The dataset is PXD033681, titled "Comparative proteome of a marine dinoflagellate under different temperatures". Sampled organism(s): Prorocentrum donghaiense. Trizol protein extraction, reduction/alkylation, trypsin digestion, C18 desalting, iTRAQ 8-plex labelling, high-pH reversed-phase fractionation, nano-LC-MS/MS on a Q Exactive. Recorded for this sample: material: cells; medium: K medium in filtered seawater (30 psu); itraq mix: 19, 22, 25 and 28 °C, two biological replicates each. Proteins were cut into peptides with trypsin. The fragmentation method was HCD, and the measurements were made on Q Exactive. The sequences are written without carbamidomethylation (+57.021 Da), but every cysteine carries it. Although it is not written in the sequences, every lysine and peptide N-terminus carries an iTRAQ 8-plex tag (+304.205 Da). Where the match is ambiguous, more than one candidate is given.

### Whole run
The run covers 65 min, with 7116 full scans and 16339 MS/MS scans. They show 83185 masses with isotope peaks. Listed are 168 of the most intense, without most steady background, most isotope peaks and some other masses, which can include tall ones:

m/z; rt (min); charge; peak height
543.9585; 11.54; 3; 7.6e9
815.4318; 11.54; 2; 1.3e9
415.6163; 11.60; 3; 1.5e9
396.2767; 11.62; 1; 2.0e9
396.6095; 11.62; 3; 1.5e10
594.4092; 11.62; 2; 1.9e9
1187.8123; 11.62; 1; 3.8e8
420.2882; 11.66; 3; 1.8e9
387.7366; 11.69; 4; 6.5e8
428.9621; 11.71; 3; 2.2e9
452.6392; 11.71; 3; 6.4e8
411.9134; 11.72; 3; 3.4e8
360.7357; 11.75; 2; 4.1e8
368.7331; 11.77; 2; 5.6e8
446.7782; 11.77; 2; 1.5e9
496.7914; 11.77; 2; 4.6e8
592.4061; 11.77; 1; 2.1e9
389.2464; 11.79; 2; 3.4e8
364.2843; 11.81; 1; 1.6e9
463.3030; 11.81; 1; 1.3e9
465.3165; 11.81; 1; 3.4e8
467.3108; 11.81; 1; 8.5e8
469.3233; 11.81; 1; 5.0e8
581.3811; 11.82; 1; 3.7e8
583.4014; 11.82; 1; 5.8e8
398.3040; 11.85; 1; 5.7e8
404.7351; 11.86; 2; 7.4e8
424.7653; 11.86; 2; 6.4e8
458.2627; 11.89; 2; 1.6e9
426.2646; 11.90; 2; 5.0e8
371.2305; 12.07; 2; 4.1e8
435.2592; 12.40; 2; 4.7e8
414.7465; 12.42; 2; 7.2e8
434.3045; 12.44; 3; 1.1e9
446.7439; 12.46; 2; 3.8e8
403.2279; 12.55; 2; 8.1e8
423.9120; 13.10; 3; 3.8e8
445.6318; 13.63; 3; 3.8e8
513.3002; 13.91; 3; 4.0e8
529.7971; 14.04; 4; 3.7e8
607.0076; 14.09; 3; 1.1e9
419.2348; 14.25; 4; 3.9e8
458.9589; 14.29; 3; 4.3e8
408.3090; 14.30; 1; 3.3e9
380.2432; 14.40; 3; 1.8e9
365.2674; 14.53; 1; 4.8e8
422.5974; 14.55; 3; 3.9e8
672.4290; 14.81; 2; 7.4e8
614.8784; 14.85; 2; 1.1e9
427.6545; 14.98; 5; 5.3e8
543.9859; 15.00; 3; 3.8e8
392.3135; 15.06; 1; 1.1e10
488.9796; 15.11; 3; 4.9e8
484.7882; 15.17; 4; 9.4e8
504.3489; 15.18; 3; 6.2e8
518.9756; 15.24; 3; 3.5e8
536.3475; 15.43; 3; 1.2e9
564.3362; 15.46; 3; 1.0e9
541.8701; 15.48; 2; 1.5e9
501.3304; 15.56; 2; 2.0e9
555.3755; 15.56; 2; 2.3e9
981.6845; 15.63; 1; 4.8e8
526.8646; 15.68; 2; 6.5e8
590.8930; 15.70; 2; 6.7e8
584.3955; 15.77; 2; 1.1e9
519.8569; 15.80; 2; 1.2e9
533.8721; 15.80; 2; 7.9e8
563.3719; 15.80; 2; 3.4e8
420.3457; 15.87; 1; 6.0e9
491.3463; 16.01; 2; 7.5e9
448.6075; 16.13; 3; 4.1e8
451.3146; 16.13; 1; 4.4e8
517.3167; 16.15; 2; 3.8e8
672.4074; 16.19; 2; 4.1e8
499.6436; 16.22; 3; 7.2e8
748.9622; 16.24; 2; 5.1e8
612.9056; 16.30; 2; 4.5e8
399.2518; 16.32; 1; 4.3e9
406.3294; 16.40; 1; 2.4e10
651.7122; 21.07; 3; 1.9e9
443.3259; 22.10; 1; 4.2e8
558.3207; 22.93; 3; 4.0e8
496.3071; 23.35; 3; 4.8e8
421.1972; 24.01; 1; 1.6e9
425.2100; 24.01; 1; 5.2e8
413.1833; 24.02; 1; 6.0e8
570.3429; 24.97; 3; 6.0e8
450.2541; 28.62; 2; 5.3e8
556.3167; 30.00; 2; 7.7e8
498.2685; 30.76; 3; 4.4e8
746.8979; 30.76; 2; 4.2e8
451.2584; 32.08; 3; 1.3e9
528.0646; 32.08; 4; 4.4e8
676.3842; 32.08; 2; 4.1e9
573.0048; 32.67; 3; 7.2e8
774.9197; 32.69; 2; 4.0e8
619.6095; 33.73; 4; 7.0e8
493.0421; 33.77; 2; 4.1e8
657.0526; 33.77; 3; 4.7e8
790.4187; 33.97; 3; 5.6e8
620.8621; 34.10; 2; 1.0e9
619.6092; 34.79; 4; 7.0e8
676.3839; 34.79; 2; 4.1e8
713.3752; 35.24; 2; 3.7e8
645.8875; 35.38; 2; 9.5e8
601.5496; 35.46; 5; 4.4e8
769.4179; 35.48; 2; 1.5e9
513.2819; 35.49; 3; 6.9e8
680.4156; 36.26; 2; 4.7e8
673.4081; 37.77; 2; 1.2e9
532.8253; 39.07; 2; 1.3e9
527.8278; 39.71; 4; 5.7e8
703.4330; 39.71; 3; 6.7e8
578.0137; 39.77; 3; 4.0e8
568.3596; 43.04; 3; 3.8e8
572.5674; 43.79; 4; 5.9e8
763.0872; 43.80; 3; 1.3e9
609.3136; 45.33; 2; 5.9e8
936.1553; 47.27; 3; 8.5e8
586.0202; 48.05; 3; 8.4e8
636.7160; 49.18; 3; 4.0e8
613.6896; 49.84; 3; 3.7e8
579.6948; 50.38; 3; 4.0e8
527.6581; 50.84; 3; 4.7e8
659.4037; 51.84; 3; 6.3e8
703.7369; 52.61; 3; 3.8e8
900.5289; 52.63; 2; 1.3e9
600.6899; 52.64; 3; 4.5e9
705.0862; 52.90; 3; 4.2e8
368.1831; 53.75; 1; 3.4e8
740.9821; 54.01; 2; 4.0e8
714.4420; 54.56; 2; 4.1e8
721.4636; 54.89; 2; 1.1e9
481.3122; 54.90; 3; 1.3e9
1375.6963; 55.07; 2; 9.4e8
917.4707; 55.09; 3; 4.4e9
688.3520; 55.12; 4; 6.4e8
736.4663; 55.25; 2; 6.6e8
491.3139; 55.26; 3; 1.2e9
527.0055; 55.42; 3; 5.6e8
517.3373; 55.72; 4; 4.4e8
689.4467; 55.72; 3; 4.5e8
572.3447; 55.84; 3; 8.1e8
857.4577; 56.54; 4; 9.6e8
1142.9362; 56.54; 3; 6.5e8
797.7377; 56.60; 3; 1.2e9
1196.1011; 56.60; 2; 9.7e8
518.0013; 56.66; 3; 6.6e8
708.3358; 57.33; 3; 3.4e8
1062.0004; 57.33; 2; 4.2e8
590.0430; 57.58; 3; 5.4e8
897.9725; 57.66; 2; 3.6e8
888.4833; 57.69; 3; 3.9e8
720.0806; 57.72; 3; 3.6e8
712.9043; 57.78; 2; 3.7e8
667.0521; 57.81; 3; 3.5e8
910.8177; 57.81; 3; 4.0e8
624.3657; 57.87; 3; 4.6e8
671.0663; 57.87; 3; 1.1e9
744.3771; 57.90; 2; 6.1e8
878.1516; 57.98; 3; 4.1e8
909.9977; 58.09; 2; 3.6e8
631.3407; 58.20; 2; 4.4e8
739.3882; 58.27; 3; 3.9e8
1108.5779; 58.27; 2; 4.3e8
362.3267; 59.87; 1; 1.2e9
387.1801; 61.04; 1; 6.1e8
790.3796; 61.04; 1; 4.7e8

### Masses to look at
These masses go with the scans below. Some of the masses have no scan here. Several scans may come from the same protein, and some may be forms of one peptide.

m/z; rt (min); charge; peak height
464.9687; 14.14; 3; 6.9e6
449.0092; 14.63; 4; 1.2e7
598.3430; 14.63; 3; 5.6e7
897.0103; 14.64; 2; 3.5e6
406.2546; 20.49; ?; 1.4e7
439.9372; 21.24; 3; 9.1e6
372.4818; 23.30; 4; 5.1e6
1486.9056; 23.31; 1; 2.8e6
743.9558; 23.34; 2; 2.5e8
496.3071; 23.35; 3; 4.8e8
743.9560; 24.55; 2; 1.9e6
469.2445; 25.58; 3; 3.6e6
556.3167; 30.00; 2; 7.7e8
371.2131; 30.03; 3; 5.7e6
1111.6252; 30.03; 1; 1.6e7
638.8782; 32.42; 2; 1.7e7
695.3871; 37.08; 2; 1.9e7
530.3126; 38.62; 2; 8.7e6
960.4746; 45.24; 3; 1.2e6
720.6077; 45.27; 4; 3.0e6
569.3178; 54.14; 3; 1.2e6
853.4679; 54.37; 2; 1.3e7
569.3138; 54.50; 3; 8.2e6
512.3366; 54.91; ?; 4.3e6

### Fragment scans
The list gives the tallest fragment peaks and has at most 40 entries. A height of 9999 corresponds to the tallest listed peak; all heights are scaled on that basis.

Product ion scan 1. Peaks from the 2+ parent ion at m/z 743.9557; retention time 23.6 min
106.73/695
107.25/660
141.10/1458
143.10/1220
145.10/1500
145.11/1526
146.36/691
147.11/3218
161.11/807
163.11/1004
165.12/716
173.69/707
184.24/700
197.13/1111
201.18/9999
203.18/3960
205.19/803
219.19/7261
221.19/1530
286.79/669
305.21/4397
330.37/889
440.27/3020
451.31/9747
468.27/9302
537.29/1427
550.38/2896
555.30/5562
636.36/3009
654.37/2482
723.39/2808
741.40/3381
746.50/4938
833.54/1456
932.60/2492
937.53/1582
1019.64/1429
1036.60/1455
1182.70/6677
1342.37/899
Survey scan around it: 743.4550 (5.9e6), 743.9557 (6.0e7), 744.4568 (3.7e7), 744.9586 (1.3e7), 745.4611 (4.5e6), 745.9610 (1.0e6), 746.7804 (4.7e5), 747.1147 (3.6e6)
Best hit: YSVSPVVK - confident
Source protein: Tr-type G domain-containing protein (PCOR1329_LOCUS72743, A0ABN9X609, Prorocentrum cordatum)
Assignments: y1 at 451.31 | b1 at 468.27 | b2 at 555.30 | y4 at 746.50 | intact tag at 305.21 | b4 at 741.40 | a1 at 440.27 | b3-H2O at 636.36 | y2 at 550.38 | b4-H2O at 723.39 | y6 at 932.60 | b3 at 654.37 | b6 at 937.53 | y5 at 833.54 | b7 at 1036.60 | y7 at 1019.64 | b2-H2O at 537.29

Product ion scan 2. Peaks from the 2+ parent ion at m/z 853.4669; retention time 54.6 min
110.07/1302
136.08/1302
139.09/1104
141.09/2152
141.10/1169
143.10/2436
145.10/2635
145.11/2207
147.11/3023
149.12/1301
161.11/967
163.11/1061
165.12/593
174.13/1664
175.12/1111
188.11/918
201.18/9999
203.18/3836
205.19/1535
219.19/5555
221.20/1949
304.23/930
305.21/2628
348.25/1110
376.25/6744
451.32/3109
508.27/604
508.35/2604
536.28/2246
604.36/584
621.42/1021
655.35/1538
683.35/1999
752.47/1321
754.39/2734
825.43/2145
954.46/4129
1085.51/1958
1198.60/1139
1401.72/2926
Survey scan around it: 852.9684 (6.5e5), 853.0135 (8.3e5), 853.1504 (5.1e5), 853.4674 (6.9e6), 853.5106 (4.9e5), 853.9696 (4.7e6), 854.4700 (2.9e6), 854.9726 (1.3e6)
Best hit: ACFAAEMLGK - confident
Source protein: Tr-type G domain-containing protein (PCOR1329_LOCUS72743, A0ABN9X609, Prorocentrum cordatum)
Assignments: b1 at 376.25 | b6 at 954.46 | y1 at 451.32 | b4 at 754.39 | intact tag at 305.21 | b2 at 536.28 | b5 at 825.43 | b3 at 683.35 | b7 at 1085.51 | a3 at 655.35 | y4 at 752.47 | b8 at 1198.60 | a1 at 348.25 | y3 at 621.42

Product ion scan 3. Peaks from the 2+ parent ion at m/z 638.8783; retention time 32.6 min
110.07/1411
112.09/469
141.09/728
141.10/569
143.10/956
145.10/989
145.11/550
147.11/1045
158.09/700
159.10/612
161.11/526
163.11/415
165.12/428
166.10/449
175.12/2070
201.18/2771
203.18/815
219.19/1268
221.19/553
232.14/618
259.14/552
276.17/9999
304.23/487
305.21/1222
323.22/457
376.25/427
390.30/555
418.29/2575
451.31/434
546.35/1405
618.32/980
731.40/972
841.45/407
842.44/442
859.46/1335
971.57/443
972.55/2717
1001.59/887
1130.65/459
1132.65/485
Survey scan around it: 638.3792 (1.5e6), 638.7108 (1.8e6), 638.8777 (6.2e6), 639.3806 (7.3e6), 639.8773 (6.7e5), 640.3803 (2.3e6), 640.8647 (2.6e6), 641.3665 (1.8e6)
Best hit: IQLGLGDTR - confident
Source protein: Uncharacterized protein (PCOR1329_LOCUS56279, A0ABN9VDN6, Prorocentrum cordatum)
Assignments: y2 at 276.17 | b1 at 418.29 | y1 at 175.12 | b2 at 546.35 | y8 at 859.46 | intact tag at 305.21 | y6 at 618.32 | y7 at 731.40 | b7 at 1001.59 | y1-NH3 at 158.09 | a1 at 390.30 | y2-NH3 at 259.14 | Imm-R-NH3 at 112.09 | y8-NH3 at 842.44 | y8-H2O at 841.45

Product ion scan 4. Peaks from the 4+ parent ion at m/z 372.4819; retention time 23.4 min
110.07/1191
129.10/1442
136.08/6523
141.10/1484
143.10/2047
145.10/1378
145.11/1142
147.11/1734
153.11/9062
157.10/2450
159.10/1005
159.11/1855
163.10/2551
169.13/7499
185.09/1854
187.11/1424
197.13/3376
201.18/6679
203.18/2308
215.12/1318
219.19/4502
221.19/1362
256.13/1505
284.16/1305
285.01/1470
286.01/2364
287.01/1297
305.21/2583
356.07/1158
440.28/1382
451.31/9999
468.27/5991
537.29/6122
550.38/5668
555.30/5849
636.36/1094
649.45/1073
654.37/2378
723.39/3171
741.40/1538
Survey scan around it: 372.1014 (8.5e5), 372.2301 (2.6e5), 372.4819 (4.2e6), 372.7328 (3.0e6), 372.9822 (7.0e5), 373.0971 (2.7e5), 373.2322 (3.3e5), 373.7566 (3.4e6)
Same neutral mass as scan 1, in a different charge state and at about the same time. Recurring here: that scan's b1, b2, b3, b4, y1 and y2.
Best hit: YSVSPVVK - confident
Source protein: Tr-type G domain-containing protein (PCOR1329_LOCUS72743, A0ABN9X609, Prorocentrum cordatum)
Assignments: y1 at 451.31 | int PV-CO at 169.13 | Imm-Y at 136.08 | b2-H2O at 537.29 | b1 at 468.27 | b2 at 555.30 | y2 at 550.38 | int PV at 197.13 | b4-H2O at 723.39 | intact tag at 305.21 | int SP-CO at 157.10 | b3 at 654.37 | int SP at 185.09 | b4 at 741.40 | int SV at 187.11 | a1 at 440.28 | int VSP at 284.16 | b3-H2O at 636.36 | y3 at 649.45

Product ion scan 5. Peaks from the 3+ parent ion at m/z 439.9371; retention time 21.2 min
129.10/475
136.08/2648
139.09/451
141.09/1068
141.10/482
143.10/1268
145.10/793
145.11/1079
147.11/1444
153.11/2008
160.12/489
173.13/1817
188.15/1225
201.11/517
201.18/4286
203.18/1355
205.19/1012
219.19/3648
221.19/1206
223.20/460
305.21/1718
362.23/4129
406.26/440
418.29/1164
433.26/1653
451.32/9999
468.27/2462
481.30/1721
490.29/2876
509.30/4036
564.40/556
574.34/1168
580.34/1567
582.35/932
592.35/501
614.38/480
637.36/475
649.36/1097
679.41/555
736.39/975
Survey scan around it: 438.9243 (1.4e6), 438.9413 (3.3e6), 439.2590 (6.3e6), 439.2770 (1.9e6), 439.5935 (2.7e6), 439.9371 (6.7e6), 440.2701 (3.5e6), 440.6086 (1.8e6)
Best hit: GFASSIK - likely
Source protein: Large ribosomal subunit protein uL3c (PCOR1329_LOCUS39366, A0ABN9TJ99, Prorocentrum cordatum), if the peptide is right
Assignments: y1 at 451.32 | b1 at 362.23 | b2 at 509.30 | a2 at 481.30 | intact tag at 305.21 | b3 at 580.34 | b4-H2O at 649.36 | b5-H2O at 736.39 | y2 at 564.40

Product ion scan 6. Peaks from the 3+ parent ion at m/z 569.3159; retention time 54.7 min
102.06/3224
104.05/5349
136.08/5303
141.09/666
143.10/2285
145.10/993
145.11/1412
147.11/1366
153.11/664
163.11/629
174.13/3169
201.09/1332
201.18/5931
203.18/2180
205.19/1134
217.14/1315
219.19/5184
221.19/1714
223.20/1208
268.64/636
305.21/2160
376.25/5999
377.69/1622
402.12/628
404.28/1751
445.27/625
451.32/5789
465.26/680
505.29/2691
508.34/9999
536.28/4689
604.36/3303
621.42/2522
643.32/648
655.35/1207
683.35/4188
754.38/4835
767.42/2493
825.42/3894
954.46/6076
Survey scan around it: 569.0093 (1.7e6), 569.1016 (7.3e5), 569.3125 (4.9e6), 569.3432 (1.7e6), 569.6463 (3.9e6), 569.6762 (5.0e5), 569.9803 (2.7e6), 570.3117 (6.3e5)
The same neutral mass as scan 2, in a different charge state and at about the same time. The peaks in common include that scan's b1, b2, b3, b4, b5, b6, y1 and y3.
Best hit: ACFAAEMLGK - probable
Source protein: Tr-type G domain-containing protein (PCOR1329_LOCUS72743, A0ABN9X609, Prorocentrum cordatum)
Assignments: y2 at 508.34 | b6 at 954.46 | b1 at 376.25 | y1 at 451.32 | Imm-M at 104.05 | b4 at 754.38 | b2 at 536.28 | b3 at 683.35 | b5 at 825.42 | Imm-E at 102.06 | y3 at 621.42 | intact tag at 305.21 | int AE at 201.09 | a3 at 655.35

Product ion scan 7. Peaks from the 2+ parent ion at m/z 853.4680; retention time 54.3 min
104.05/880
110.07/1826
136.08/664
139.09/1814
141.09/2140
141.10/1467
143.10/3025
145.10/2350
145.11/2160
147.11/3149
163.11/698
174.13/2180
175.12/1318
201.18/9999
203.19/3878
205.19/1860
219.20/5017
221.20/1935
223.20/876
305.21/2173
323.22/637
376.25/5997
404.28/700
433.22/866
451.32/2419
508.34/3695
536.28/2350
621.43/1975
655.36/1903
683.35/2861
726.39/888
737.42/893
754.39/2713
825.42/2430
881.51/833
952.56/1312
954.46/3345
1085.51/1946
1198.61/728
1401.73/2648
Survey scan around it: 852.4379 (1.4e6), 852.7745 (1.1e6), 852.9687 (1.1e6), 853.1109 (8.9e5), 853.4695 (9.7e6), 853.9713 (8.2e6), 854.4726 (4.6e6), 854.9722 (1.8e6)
The same precursor as scan 2 and at about the same time. The peaks in common include scan 2's b3, b4, b5, b6, b7, b8, y1 and y3.
Best hit: ACFAAEMLGK - confident
Source protein: Tr-type G domain-containing protein (PCOR1329_LOCUS72743, A0ABN9X609, Prorocentrum cordatum)
Assignments: b1 at 376.25 | y2 at 508.34 | b6 at 954.46 | b3 at 683.35 | b4 at 754.39 | b5 at 825.42 | y1 at 451.32 | b2 at 536.28 | intact tag at 305.21 | y3 at 621.43 | b7 at 1085.51 | a3 at 655.36 | y6 at 952.56 | a4 at 726.39 | Imm-M at 104.05 | y5 at 881.51 | b8 at 1198.61

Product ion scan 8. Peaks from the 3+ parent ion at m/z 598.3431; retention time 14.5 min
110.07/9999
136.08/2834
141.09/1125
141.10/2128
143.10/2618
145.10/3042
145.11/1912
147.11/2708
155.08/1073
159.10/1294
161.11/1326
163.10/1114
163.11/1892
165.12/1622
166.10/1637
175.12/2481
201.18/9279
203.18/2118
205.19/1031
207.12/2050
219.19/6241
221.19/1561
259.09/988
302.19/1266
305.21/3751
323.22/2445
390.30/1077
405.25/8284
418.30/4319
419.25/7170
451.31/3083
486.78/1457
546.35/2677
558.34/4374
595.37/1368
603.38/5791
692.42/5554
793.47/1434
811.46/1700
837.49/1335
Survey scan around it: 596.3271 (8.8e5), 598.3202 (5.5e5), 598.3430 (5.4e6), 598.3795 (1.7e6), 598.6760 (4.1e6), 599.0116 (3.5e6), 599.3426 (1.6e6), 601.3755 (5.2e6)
Best hit: IQGPHYTPGSK - confident
Source protein: Tr-type G domain-containing protein (PCOR1329_LOCUS72743, A0ABN9X609, Prorocentrum cordatum)
Assignments: Imm-H at 110.07 | b5++ at 419.25 | b3 at 603.38 | y4 at 692.42 | b1 at 418.30 | intact tag at 305.21 | y1 at 451.31 | Imm-Y at 136.08 | b2 at 546.35 | y5 at 793.47 | y3 at 595.37 | b5 at 837.49 | a1 at 390.30

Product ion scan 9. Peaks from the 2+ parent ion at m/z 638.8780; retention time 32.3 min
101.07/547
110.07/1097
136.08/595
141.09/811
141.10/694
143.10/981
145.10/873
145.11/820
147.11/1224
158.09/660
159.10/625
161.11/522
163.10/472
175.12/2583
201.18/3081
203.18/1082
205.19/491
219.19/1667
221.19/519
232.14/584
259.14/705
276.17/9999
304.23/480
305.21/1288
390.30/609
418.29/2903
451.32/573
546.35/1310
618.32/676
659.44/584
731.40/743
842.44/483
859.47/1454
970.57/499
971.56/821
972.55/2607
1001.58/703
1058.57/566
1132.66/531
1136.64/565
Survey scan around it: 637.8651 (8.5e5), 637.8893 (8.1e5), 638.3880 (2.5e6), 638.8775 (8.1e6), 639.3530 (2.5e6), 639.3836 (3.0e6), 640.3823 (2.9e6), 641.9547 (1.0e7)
The same precursor as scan 3 and at about the same time. The peaks in common include scan 3's b1, b2, b7, y1, y2, y6, y7 and y8.
Best hit: IQLGLGDTR - confident
Source protein: Uncharacterized protein (PCOR1329_LOCUS56279, A0ABN9VDN6, Prorocentrum cordatum)
Assignments: y2 at 276.17 | b1 at 418.29 | y1 at 175.12 | y8 at 859.47 | b2 at 546.35 | intact tag at 305.21 | y7 at 731.40 | y2-NH3 at 259.14 | b7 at 1001.58 | y6 at 618.32 | y1-NH3 at 158.09 | a1 at 390.30 | b3 at 659.44 | Imm-Q at 101.07 | y8-NH3 at 842.44

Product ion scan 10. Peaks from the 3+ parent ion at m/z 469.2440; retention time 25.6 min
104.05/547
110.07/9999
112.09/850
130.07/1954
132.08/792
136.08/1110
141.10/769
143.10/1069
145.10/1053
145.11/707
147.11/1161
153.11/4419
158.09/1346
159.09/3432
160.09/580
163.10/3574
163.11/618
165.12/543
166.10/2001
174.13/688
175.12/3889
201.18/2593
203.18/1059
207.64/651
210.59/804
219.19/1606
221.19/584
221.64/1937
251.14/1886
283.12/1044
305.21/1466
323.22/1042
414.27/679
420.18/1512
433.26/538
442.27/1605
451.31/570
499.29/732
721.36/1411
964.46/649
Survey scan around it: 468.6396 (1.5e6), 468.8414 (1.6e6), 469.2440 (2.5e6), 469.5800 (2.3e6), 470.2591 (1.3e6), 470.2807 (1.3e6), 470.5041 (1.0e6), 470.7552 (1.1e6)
Best hit: HGWGFNVER - probable
Source protein: Tr-type G domain-containing protein (PCOR1329_LOCUS72743, A0ABN9X609, Prorocentrum cordatum)
Assignments: Imm-H at 110.07 | y1 at 175.12 | Imm-W at 159.09 | b1++ at 221.64 | b1 at 442.27 | intact tag at 305.21 | y6 at 721.36 | y1-NH3 at 158.09 | Imm-R-NH3 at 112.09 | b2 at 499.29 | a1 at 414.27 | y8 at 964.46

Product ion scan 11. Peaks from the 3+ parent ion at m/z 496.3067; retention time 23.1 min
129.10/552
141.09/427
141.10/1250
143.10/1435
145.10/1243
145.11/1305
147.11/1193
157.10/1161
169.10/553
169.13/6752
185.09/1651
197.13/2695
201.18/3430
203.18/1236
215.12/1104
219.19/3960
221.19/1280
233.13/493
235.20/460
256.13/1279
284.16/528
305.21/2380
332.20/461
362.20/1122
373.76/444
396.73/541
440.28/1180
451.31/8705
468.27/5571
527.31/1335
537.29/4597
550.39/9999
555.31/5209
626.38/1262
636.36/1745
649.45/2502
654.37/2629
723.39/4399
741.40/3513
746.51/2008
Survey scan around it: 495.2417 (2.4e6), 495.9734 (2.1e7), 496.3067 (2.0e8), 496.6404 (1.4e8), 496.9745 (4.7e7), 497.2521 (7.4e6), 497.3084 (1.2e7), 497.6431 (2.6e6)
The same neutral mass as scan 4, in a different charge state and at about the same time. Recurring here: scan 4's b1, b2, b3, b4, y1, y2 and y3.
Best hit: YSVSPVVK - confident
Source protein: Tr-type G domain-containing protein (PCOR1329_LOCUS72743, A0ABN9X609, Prorocentrum cordatum)
Assignments: y2 at 550.39 | y1 at 451.31 | int PV-CO at 169.13 | b1 at 468.27 | b2 at 555.31 | b2-H2O at 537.29 | b4-H2O at 723.39 | b4 at 741.40 | int PV at 197.13 | b3 at 654.37 | y3 at 649.45 | intact tag at 305.21 | y4 at 746.51 | b3-H2O at 636.36 | int SP at 185.09 | a2 at 527.31 | a3 at 626.38 | a1 at 440.28 | int SP-CO at 157.10 | int VSP at 284.16 | y4++ at 373.76

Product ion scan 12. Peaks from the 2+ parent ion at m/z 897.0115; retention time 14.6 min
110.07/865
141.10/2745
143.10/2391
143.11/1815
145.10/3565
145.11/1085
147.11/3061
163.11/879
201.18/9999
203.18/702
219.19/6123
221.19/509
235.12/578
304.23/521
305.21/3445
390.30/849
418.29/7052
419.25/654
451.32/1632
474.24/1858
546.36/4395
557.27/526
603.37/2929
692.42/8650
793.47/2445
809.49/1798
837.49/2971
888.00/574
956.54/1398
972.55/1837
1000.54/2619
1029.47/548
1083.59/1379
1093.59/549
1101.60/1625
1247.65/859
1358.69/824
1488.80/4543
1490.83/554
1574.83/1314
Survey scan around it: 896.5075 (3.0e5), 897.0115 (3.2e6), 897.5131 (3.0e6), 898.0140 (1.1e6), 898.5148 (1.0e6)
The same neutral mass as scan 8, at another charge and at about the same time. Recurring here: that scan's b1, b2, b3, b5, b5++, y1, y4 and y5.
Best hit: IQGPHYTPGSK - confident
Source protein: Tr-type G domain-containing protein (PCOR1329_LOCUS72743, A0ABN9X609, Prorocentrum cordatum)
Assignments: y4 at 692.42 | b1 at 418.29 | b2 at 546.36 | intact tag at 305.21 | b5 at 837.49 | b3 at 603.37 | b6 at 1000.54 | y5 at 793.47 | a6 at 972.55 | a5 at 809.49 | y1 at 451.32 | b7 at 1101.60 | y6 at 956.54 | b7-H2O at 1083.59 | Imm-H at 110.07 | y9 at 1247.65 | a1 at 390.30 | y10-NH3 at 1358.69 | b5++ at 419.25 | int PH at 235.12 | prec-H2O++ at 888.00 | y7 at 1093.59

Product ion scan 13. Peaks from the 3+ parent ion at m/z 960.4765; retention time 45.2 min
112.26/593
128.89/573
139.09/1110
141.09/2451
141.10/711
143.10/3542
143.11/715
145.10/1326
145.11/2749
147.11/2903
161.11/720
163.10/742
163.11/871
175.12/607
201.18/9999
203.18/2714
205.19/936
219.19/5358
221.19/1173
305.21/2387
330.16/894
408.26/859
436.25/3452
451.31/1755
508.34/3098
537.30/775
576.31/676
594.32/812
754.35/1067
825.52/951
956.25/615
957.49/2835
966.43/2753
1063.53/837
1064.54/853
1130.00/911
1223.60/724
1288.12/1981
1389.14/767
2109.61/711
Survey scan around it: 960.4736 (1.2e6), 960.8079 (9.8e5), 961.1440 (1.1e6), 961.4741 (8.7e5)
Best hit: MTGCPN[Deamidated]SCGRPSMAEIGFIGK - probable
Source protein: Flavodoxin-like domain-containing protein (PCOR1329_LOCUS27007, A0ABN9S7V0, Prorocentrum cordatum)
Assignments: b1 at 436.25 | y2 at 508.34 | y15++ at 957.49 | b6 at 966.43 | intact tag at 305.21 | y1 at 451.31 | b4 at 754.35 | y5 at 825.52 | b18++ at 1130.00 | a1 at 408.26 | y17++ at 1063.53 | b3 at 594.32 | b2 at 537.30 | b3-H2O at 576.31

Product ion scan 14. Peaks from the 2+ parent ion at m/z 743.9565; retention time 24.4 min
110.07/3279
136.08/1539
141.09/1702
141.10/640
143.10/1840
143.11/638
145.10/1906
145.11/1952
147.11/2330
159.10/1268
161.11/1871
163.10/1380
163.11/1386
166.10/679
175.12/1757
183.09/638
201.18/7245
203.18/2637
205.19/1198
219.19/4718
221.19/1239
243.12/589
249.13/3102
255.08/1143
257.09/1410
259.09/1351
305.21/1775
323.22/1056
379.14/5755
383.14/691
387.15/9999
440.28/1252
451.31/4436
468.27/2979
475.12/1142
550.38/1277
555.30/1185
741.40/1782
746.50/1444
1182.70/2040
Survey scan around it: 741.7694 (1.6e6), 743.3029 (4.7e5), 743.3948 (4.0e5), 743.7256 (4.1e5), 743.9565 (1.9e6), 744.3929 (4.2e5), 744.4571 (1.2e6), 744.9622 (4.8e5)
Same neutral mass as scan 4, in a different charge state. Recurring here: scan 4's b1, b2, b4, y1 and y2.
Best hit: YSVSPVVK - confident
Source protein: Tr-type G domain-containing protein (PCOR1329_LOCUS72743, A0ABN9X609, Prorocentrum cordatum)
Assignments: y1 at 451.31 | b1 at 468.27 | b4 at 741.40 | intact tag at 305.21 | Imm-Y at 136.08 | y4 at 746.50 | y2 at 550.38 | a1 at 440.28 | b2 at 555.30

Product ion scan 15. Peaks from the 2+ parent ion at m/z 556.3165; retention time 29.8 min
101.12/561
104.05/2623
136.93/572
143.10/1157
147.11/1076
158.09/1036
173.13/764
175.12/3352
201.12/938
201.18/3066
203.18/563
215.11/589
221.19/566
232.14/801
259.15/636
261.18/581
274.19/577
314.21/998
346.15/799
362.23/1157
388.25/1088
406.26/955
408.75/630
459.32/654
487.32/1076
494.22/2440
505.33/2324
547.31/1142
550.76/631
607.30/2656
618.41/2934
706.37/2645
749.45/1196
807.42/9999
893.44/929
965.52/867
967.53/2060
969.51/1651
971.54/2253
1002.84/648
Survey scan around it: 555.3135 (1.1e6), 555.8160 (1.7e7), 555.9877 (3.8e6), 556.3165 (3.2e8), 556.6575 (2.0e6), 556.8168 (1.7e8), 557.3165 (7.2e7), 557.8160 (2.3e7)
Best hit: TVLMMGR - confident
Source protein: Tr-type G domain-containing protein (PCOR1329_LOCUS72743, A0ABN9X609, Prorocentrum cordatum)
Assignments: y1 at 175.12 | b3 at 618.41 | y5 at 607.30 | y6 at 706.37 | Imm-M at 104.05 | y4 at 494.22 | b2 at 505.33 | b4 at 749.45 | prec-H2O++ at 547.31 | b2-H2O at 487.32 | y1-NH3 at 158.09 | b1 at 406.26 | y2 at 232.14 | y3-NH3 at 346.15 | y2-NH3 at 215.11

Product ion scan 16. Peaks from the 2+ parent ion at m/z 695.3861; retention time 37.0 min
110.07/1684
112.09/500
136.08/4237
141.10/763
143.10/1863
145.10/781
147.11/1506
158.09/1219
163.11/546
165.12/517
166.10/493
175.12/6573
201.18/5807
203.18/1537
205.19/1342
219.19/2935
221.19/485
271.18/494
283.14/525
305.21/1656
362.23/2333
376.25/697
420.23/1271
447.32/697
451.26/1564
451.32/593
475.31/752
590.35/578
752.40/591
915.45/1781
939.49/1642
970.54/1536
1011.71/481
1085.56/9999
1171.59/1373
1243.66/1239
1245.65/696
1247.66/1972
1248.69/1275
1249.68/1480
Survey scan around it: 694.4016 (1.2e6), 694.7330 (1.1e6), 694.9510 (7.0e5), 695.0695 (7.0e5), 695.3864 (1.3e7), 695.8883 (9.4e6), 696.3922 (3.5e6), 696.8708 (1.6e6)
Best hit: GLYTAEYLR - confident
Source protein: EF-hand domain-containing protein (PCOR1329_LOCUS31175, A0ABN9SNQ0, Prorocentrum cordatum)
Assignments: y1 at 175.12 | Imm-Y at 136.08 | b1 at 362.23 | y7 at 915.45 | intact tag at 305.21 | b6 at 939.49 | y3 at 451.26 | y1-NH3 at 158.09 | b2 at 475.31 | a2 at 447.32 | Imm-R-NH3 at 112.09 | y2-NH3 at 271.18

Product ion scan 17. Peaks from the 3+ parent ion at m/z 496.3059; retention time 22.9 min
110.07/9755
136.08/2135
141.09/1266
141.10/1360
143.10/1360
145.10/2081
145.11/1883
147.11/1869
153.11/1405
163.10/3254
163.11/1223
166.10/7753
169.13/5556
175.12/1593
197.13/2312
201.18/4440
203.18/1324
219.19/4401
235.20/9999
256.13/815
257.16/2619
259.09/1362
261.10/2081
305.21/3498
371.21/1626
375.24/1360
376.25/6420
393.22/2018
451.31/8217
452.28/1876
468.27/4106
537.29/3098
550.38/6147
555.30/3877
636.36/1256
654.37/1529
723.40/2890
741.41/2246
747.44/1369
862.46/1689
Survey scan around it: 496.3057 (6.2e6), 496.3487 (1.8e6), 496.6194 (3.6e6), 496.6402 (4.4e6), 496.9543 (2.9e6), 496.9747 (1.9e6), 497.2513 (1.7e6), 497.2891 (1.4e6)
Same neutral mass as scan 1, in a different charge state. The peaks in common include scan 1's b1, b2, b3, b4, y1 and y2.
Best hit: YSVSPVVK - confident
Source protein: Tr-type G domain-containing protein (PCOR1329_LOCUS72743, A0ABN9X609, Prorocentrum cordatum)
Assignments: y1 at 451.31 | y2 at 550.38 | b1 at 468.27 | b2 at 555.30 | intact tag at 305.21 | b2-H2O at 537.29 | b4-H2O at 723.40 | b4 at 741.41 | Imm-Y at 136.08 | b3 at 654.37 | b3-H2O at 636.36

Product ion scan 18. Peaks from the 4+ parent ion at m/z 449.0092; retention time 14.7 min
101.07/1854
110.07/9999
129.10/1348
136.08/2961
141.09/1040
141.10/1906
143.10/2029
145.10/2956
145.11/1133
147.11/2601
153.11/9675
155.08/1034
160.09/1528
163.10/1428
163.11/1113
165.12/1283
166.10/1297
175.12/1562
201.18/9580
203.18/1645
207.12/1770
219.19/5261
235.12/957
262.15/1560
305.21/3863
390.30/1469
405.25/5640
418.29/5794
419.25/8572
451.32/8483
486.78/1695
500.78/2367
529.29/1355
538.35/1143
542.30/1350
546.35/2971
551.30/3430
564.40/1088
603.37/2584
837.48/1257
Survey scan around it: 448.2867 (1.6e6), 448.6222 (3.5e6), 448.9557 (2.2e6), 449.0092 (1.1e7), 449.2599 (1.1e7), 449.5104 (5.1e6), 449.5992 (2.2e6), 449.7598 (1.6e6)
Same neutral mass as scan 8, in a different charge state and at about the same time. Recurring here: scan 8's b1, b2, b3, b5, b5++ and y1.
Best hit: IQGPHYTPGSK - confident
Source protein: Tr-type G domain-containing protein (PCOR1329_LOCUS72743, A0ABN9X609, Prorocentrum cordatum)
Assignments: Imm-H at 110.07 | b5++ at 419.25 | y1 at 451.32 | b1 at 418.29 | intact tag at 305.21 | b7++ at 551.30 | b2 at 546.35 | Imm-Y at 136.08 | b3 at 603.37 | b6++ at 500.78 | Imm-Q at 101.07 | int PH-CO at 207.12 | a1 at 390.30 | b7-H2O++ at 542.30 | b5 at 837.48 | y2 at 538.35 | int GP at 155.08 | int PH at 235.12

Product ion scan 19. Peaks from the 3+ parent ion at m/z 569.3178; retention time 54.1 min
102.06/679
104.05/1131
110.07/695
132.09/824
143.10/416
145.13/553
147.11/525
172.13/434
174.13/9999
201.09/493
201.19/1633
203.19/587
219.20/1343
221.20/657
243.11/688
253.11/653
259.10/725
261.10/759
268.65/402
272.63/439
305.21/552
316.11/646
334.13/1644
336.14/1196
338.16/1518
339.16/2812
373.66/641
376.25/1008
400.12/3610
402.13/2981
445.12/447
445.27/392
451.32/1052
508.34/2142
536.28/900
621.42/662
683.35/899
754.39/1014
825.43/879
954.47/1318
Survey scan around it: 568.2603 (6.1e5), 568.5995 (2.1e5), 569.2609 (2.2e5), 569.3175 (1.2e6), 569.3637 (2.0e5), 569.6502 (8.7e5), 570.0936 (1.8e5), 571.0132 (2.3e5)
The same precursor as scan 6. Recurring here: that scan's b2, b3, b4, b5, b6, y1, y2 and y3.
Best hit: ACFAAEMLGK - probable
Source protein: Tr-type G domain-containing protein (PCOR1329_LOCUS72743, A0ABN9X609, Prorocentrum cordatum)
Assignments: y2 at 508.34 | b6 at 954.47 | Imm-M at 104.05 | y1 at 451.32 | b4 at 754.39 | b1 at 376.25 | b2 at 536.28 | b3 at 683.35 | b5 at 825.43 | Imm-E at 102.06 | y3 at 621.42

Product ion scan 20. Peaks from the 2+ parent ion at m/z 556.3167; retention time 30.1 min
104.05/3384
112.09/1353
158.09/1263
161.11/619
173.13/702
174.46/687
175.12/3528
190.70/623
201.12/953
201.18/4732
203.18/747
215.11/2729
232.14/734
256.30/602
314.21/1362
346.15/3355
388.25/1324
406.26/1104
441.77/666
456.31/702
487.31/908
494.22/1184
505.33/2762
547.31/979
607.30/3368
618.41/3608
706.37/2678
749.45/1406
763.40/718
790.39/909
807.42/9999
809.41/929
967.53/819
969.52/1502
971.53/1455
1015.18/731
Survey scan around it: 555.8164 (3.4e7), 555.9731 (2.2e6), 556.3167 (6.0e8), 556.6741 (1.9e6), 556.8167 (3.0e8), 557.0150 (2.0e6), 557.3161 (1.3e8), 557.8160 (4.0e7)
Same precursor as scan 15 and at about the same time. Shared peaks include scan 15's b2, b3, b4, y1, y2, y4, y5 and y6.
Best hit: TVLMMGR - confident
Source protein: Tr-type G domain-containing protein (PCOR1329_LOCUS72743, A0ABN9X609, Prorocentrum cordatum)
Assignments: b3 at 618.41 | y1 at 175.12 | Imm-M at 104.05 | y5 at 607.30 | y3-NH3 at 346.15 | b2 at 505.33 | y2-NH3 at 215.11 | y6 at 706.37 | b4 at 749.45 | Imm-R-NH3 at 112.09 | y1-NH3 at 158.09 | y4 at 494.22 | b1 at 406.26 | prec-H2O++ at 547.31 | b2-H2O at 487.31 | y2 at 232.14

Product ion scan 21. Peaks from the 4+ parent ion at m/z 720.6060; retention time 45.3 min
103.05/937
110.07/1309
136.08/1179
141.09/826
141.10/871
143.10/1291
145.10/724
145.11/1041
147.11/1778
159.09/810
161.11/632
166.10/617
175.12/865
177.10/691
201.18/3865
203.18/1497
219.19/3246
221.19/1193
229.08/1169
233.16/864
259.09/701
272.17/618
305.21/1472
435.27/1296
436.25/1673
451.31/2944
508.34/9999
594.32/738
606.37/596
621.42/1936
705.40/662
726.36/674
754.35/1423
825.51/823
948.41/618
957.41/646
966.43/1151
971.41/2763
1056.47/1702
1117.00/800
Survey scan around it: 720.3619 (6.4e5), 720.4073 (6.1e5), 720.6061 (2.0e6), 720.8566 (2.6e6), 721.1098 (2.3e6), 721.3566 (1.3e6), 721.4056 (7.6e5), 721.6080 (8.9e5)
Same neutral mass as scan 13, in a different charge state and at about the same time. Recurring here: that scan's b1, b3, b4, b6, y1, y2 and y5.
Best hit: MTGCPN[Deamidated]SCGRPSMAEIGFIGK - probable
Source protein: Flavodoxin-like domain-containing protein (PCOR1329_LOCUS27007, A0ABN9S7V0, Prorocentrum cordatum)
Assignments: y2 at 508.34 | y1 at 451.31 | b15++ at 971.41 | y3 at 621.42 | b17++ at 1056.47 | b1 at 436.25 | intact tag at 305.21 | b4 at 754.35 | b6 at 966.43 | y5 at 825.51 | b3 at 594.32 | a4 at 726.36

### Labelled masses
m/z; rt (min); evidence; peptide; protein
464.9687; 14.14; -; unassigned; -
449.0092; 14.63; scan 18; IQGPHYTPGSK; Tr-type G domain-containing protein (A0ABN9X609)
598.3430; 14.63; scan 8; IQGPHYTPGSK; Tr-type G domain-containing protein (A0ABN9X609)
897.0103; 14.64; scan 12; IQGPHYTPGSK; Tr-type G domain-containing protein (A0ABN9X609)
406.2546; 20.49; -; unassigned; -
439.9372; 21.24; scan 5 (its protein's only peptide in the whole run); GFASSIK (uncertain); Large ribosomal subunit protein uL3c (A0ABN9TJ99), if the peptide is right (rests on one peptide)
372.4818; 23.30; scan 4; YSVSPVVK; Tr-type G domain-containing protein (A0ABN9X609)
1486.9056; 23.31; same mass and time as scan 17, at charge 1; YSVSPVVK; Tr-type G domain-containing protein (A0ABN9X609)
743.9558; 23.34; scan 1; YSVSPVVK; Tr-type G domain-containing protein (A0ABN9X609)
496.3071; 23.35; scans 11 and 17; YSVSPVVK; Tr-type G domain-containing protein (A0ABN9X609)
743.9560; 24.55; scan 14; YSVSPVVK; Tr-type G domain-containing protein (A0ABN9X609)
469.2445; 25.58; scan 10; HGWGFNVER; Tr-type G domain-containing protein (A0ABN9X609)
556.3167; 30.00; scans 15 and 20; TVLMMGR; Tr-type G domain-containing protein (A0ABN9X609)
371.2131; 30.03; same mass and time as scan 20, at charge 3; TVLMMGR; Tr-type G domain-containing protein (A0ABN9X609)
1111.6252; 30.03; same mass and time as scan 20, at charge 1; TVLMMGR; Tr-type G domain-containing protein (A0ABN9X609)
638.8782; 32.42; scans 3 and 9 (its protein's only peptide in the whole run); IQLGLGDTR; Uncharacterized protein (A0ABN9VDN6) (rests on one peptide)
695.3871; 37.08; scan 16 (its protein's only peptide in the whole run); GLYTAEYLR; EF-hand domain-containing protein (A0ABN9SNQ0) (rests on one peptide)
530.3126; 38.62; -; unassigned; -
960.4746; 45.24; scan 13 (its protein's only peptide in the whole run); MTGCPN[Deamidated]SCGRPSMAEIGFIGK; Flavodoxin-like domain-containing protein (A0ABN9S7V0) (rests on one peptide)
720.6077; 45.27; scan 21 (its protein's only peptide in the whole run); MTGCPN[Deamidated]SCGRPSMAEIGFIGK; Flavodoxin-like domain-containing protein (A0ABN9S7V0) (rests on one peptide)
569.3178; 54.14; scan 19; ACFAAEMLGK; Tr-type G domain-containing protein (A0ABN9X609)
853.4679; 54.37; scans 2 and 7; ACFAAEMLGK; Tr-type G domain-containing protein (A0ABN9X609)
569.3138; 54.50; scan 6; ACFAAEMLGK; Tr-type G domain-containing protein (A0ABN9X609)
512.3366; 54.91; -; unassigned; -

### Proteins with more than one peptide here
- Scans 1, 2, 4, 6, 7, 8, 10, 11, 12, 14, 15, 17, 18, 19 and 20: 5 peptides of Tr-type G domain-containing protein (PCOR1329_LOCUS72743, A0ABN9X609, Prorocentrum cordatum). These scans cover residues 187-195, 385-395, 406-412, 455-462 and 684-693 of its 1016 residues.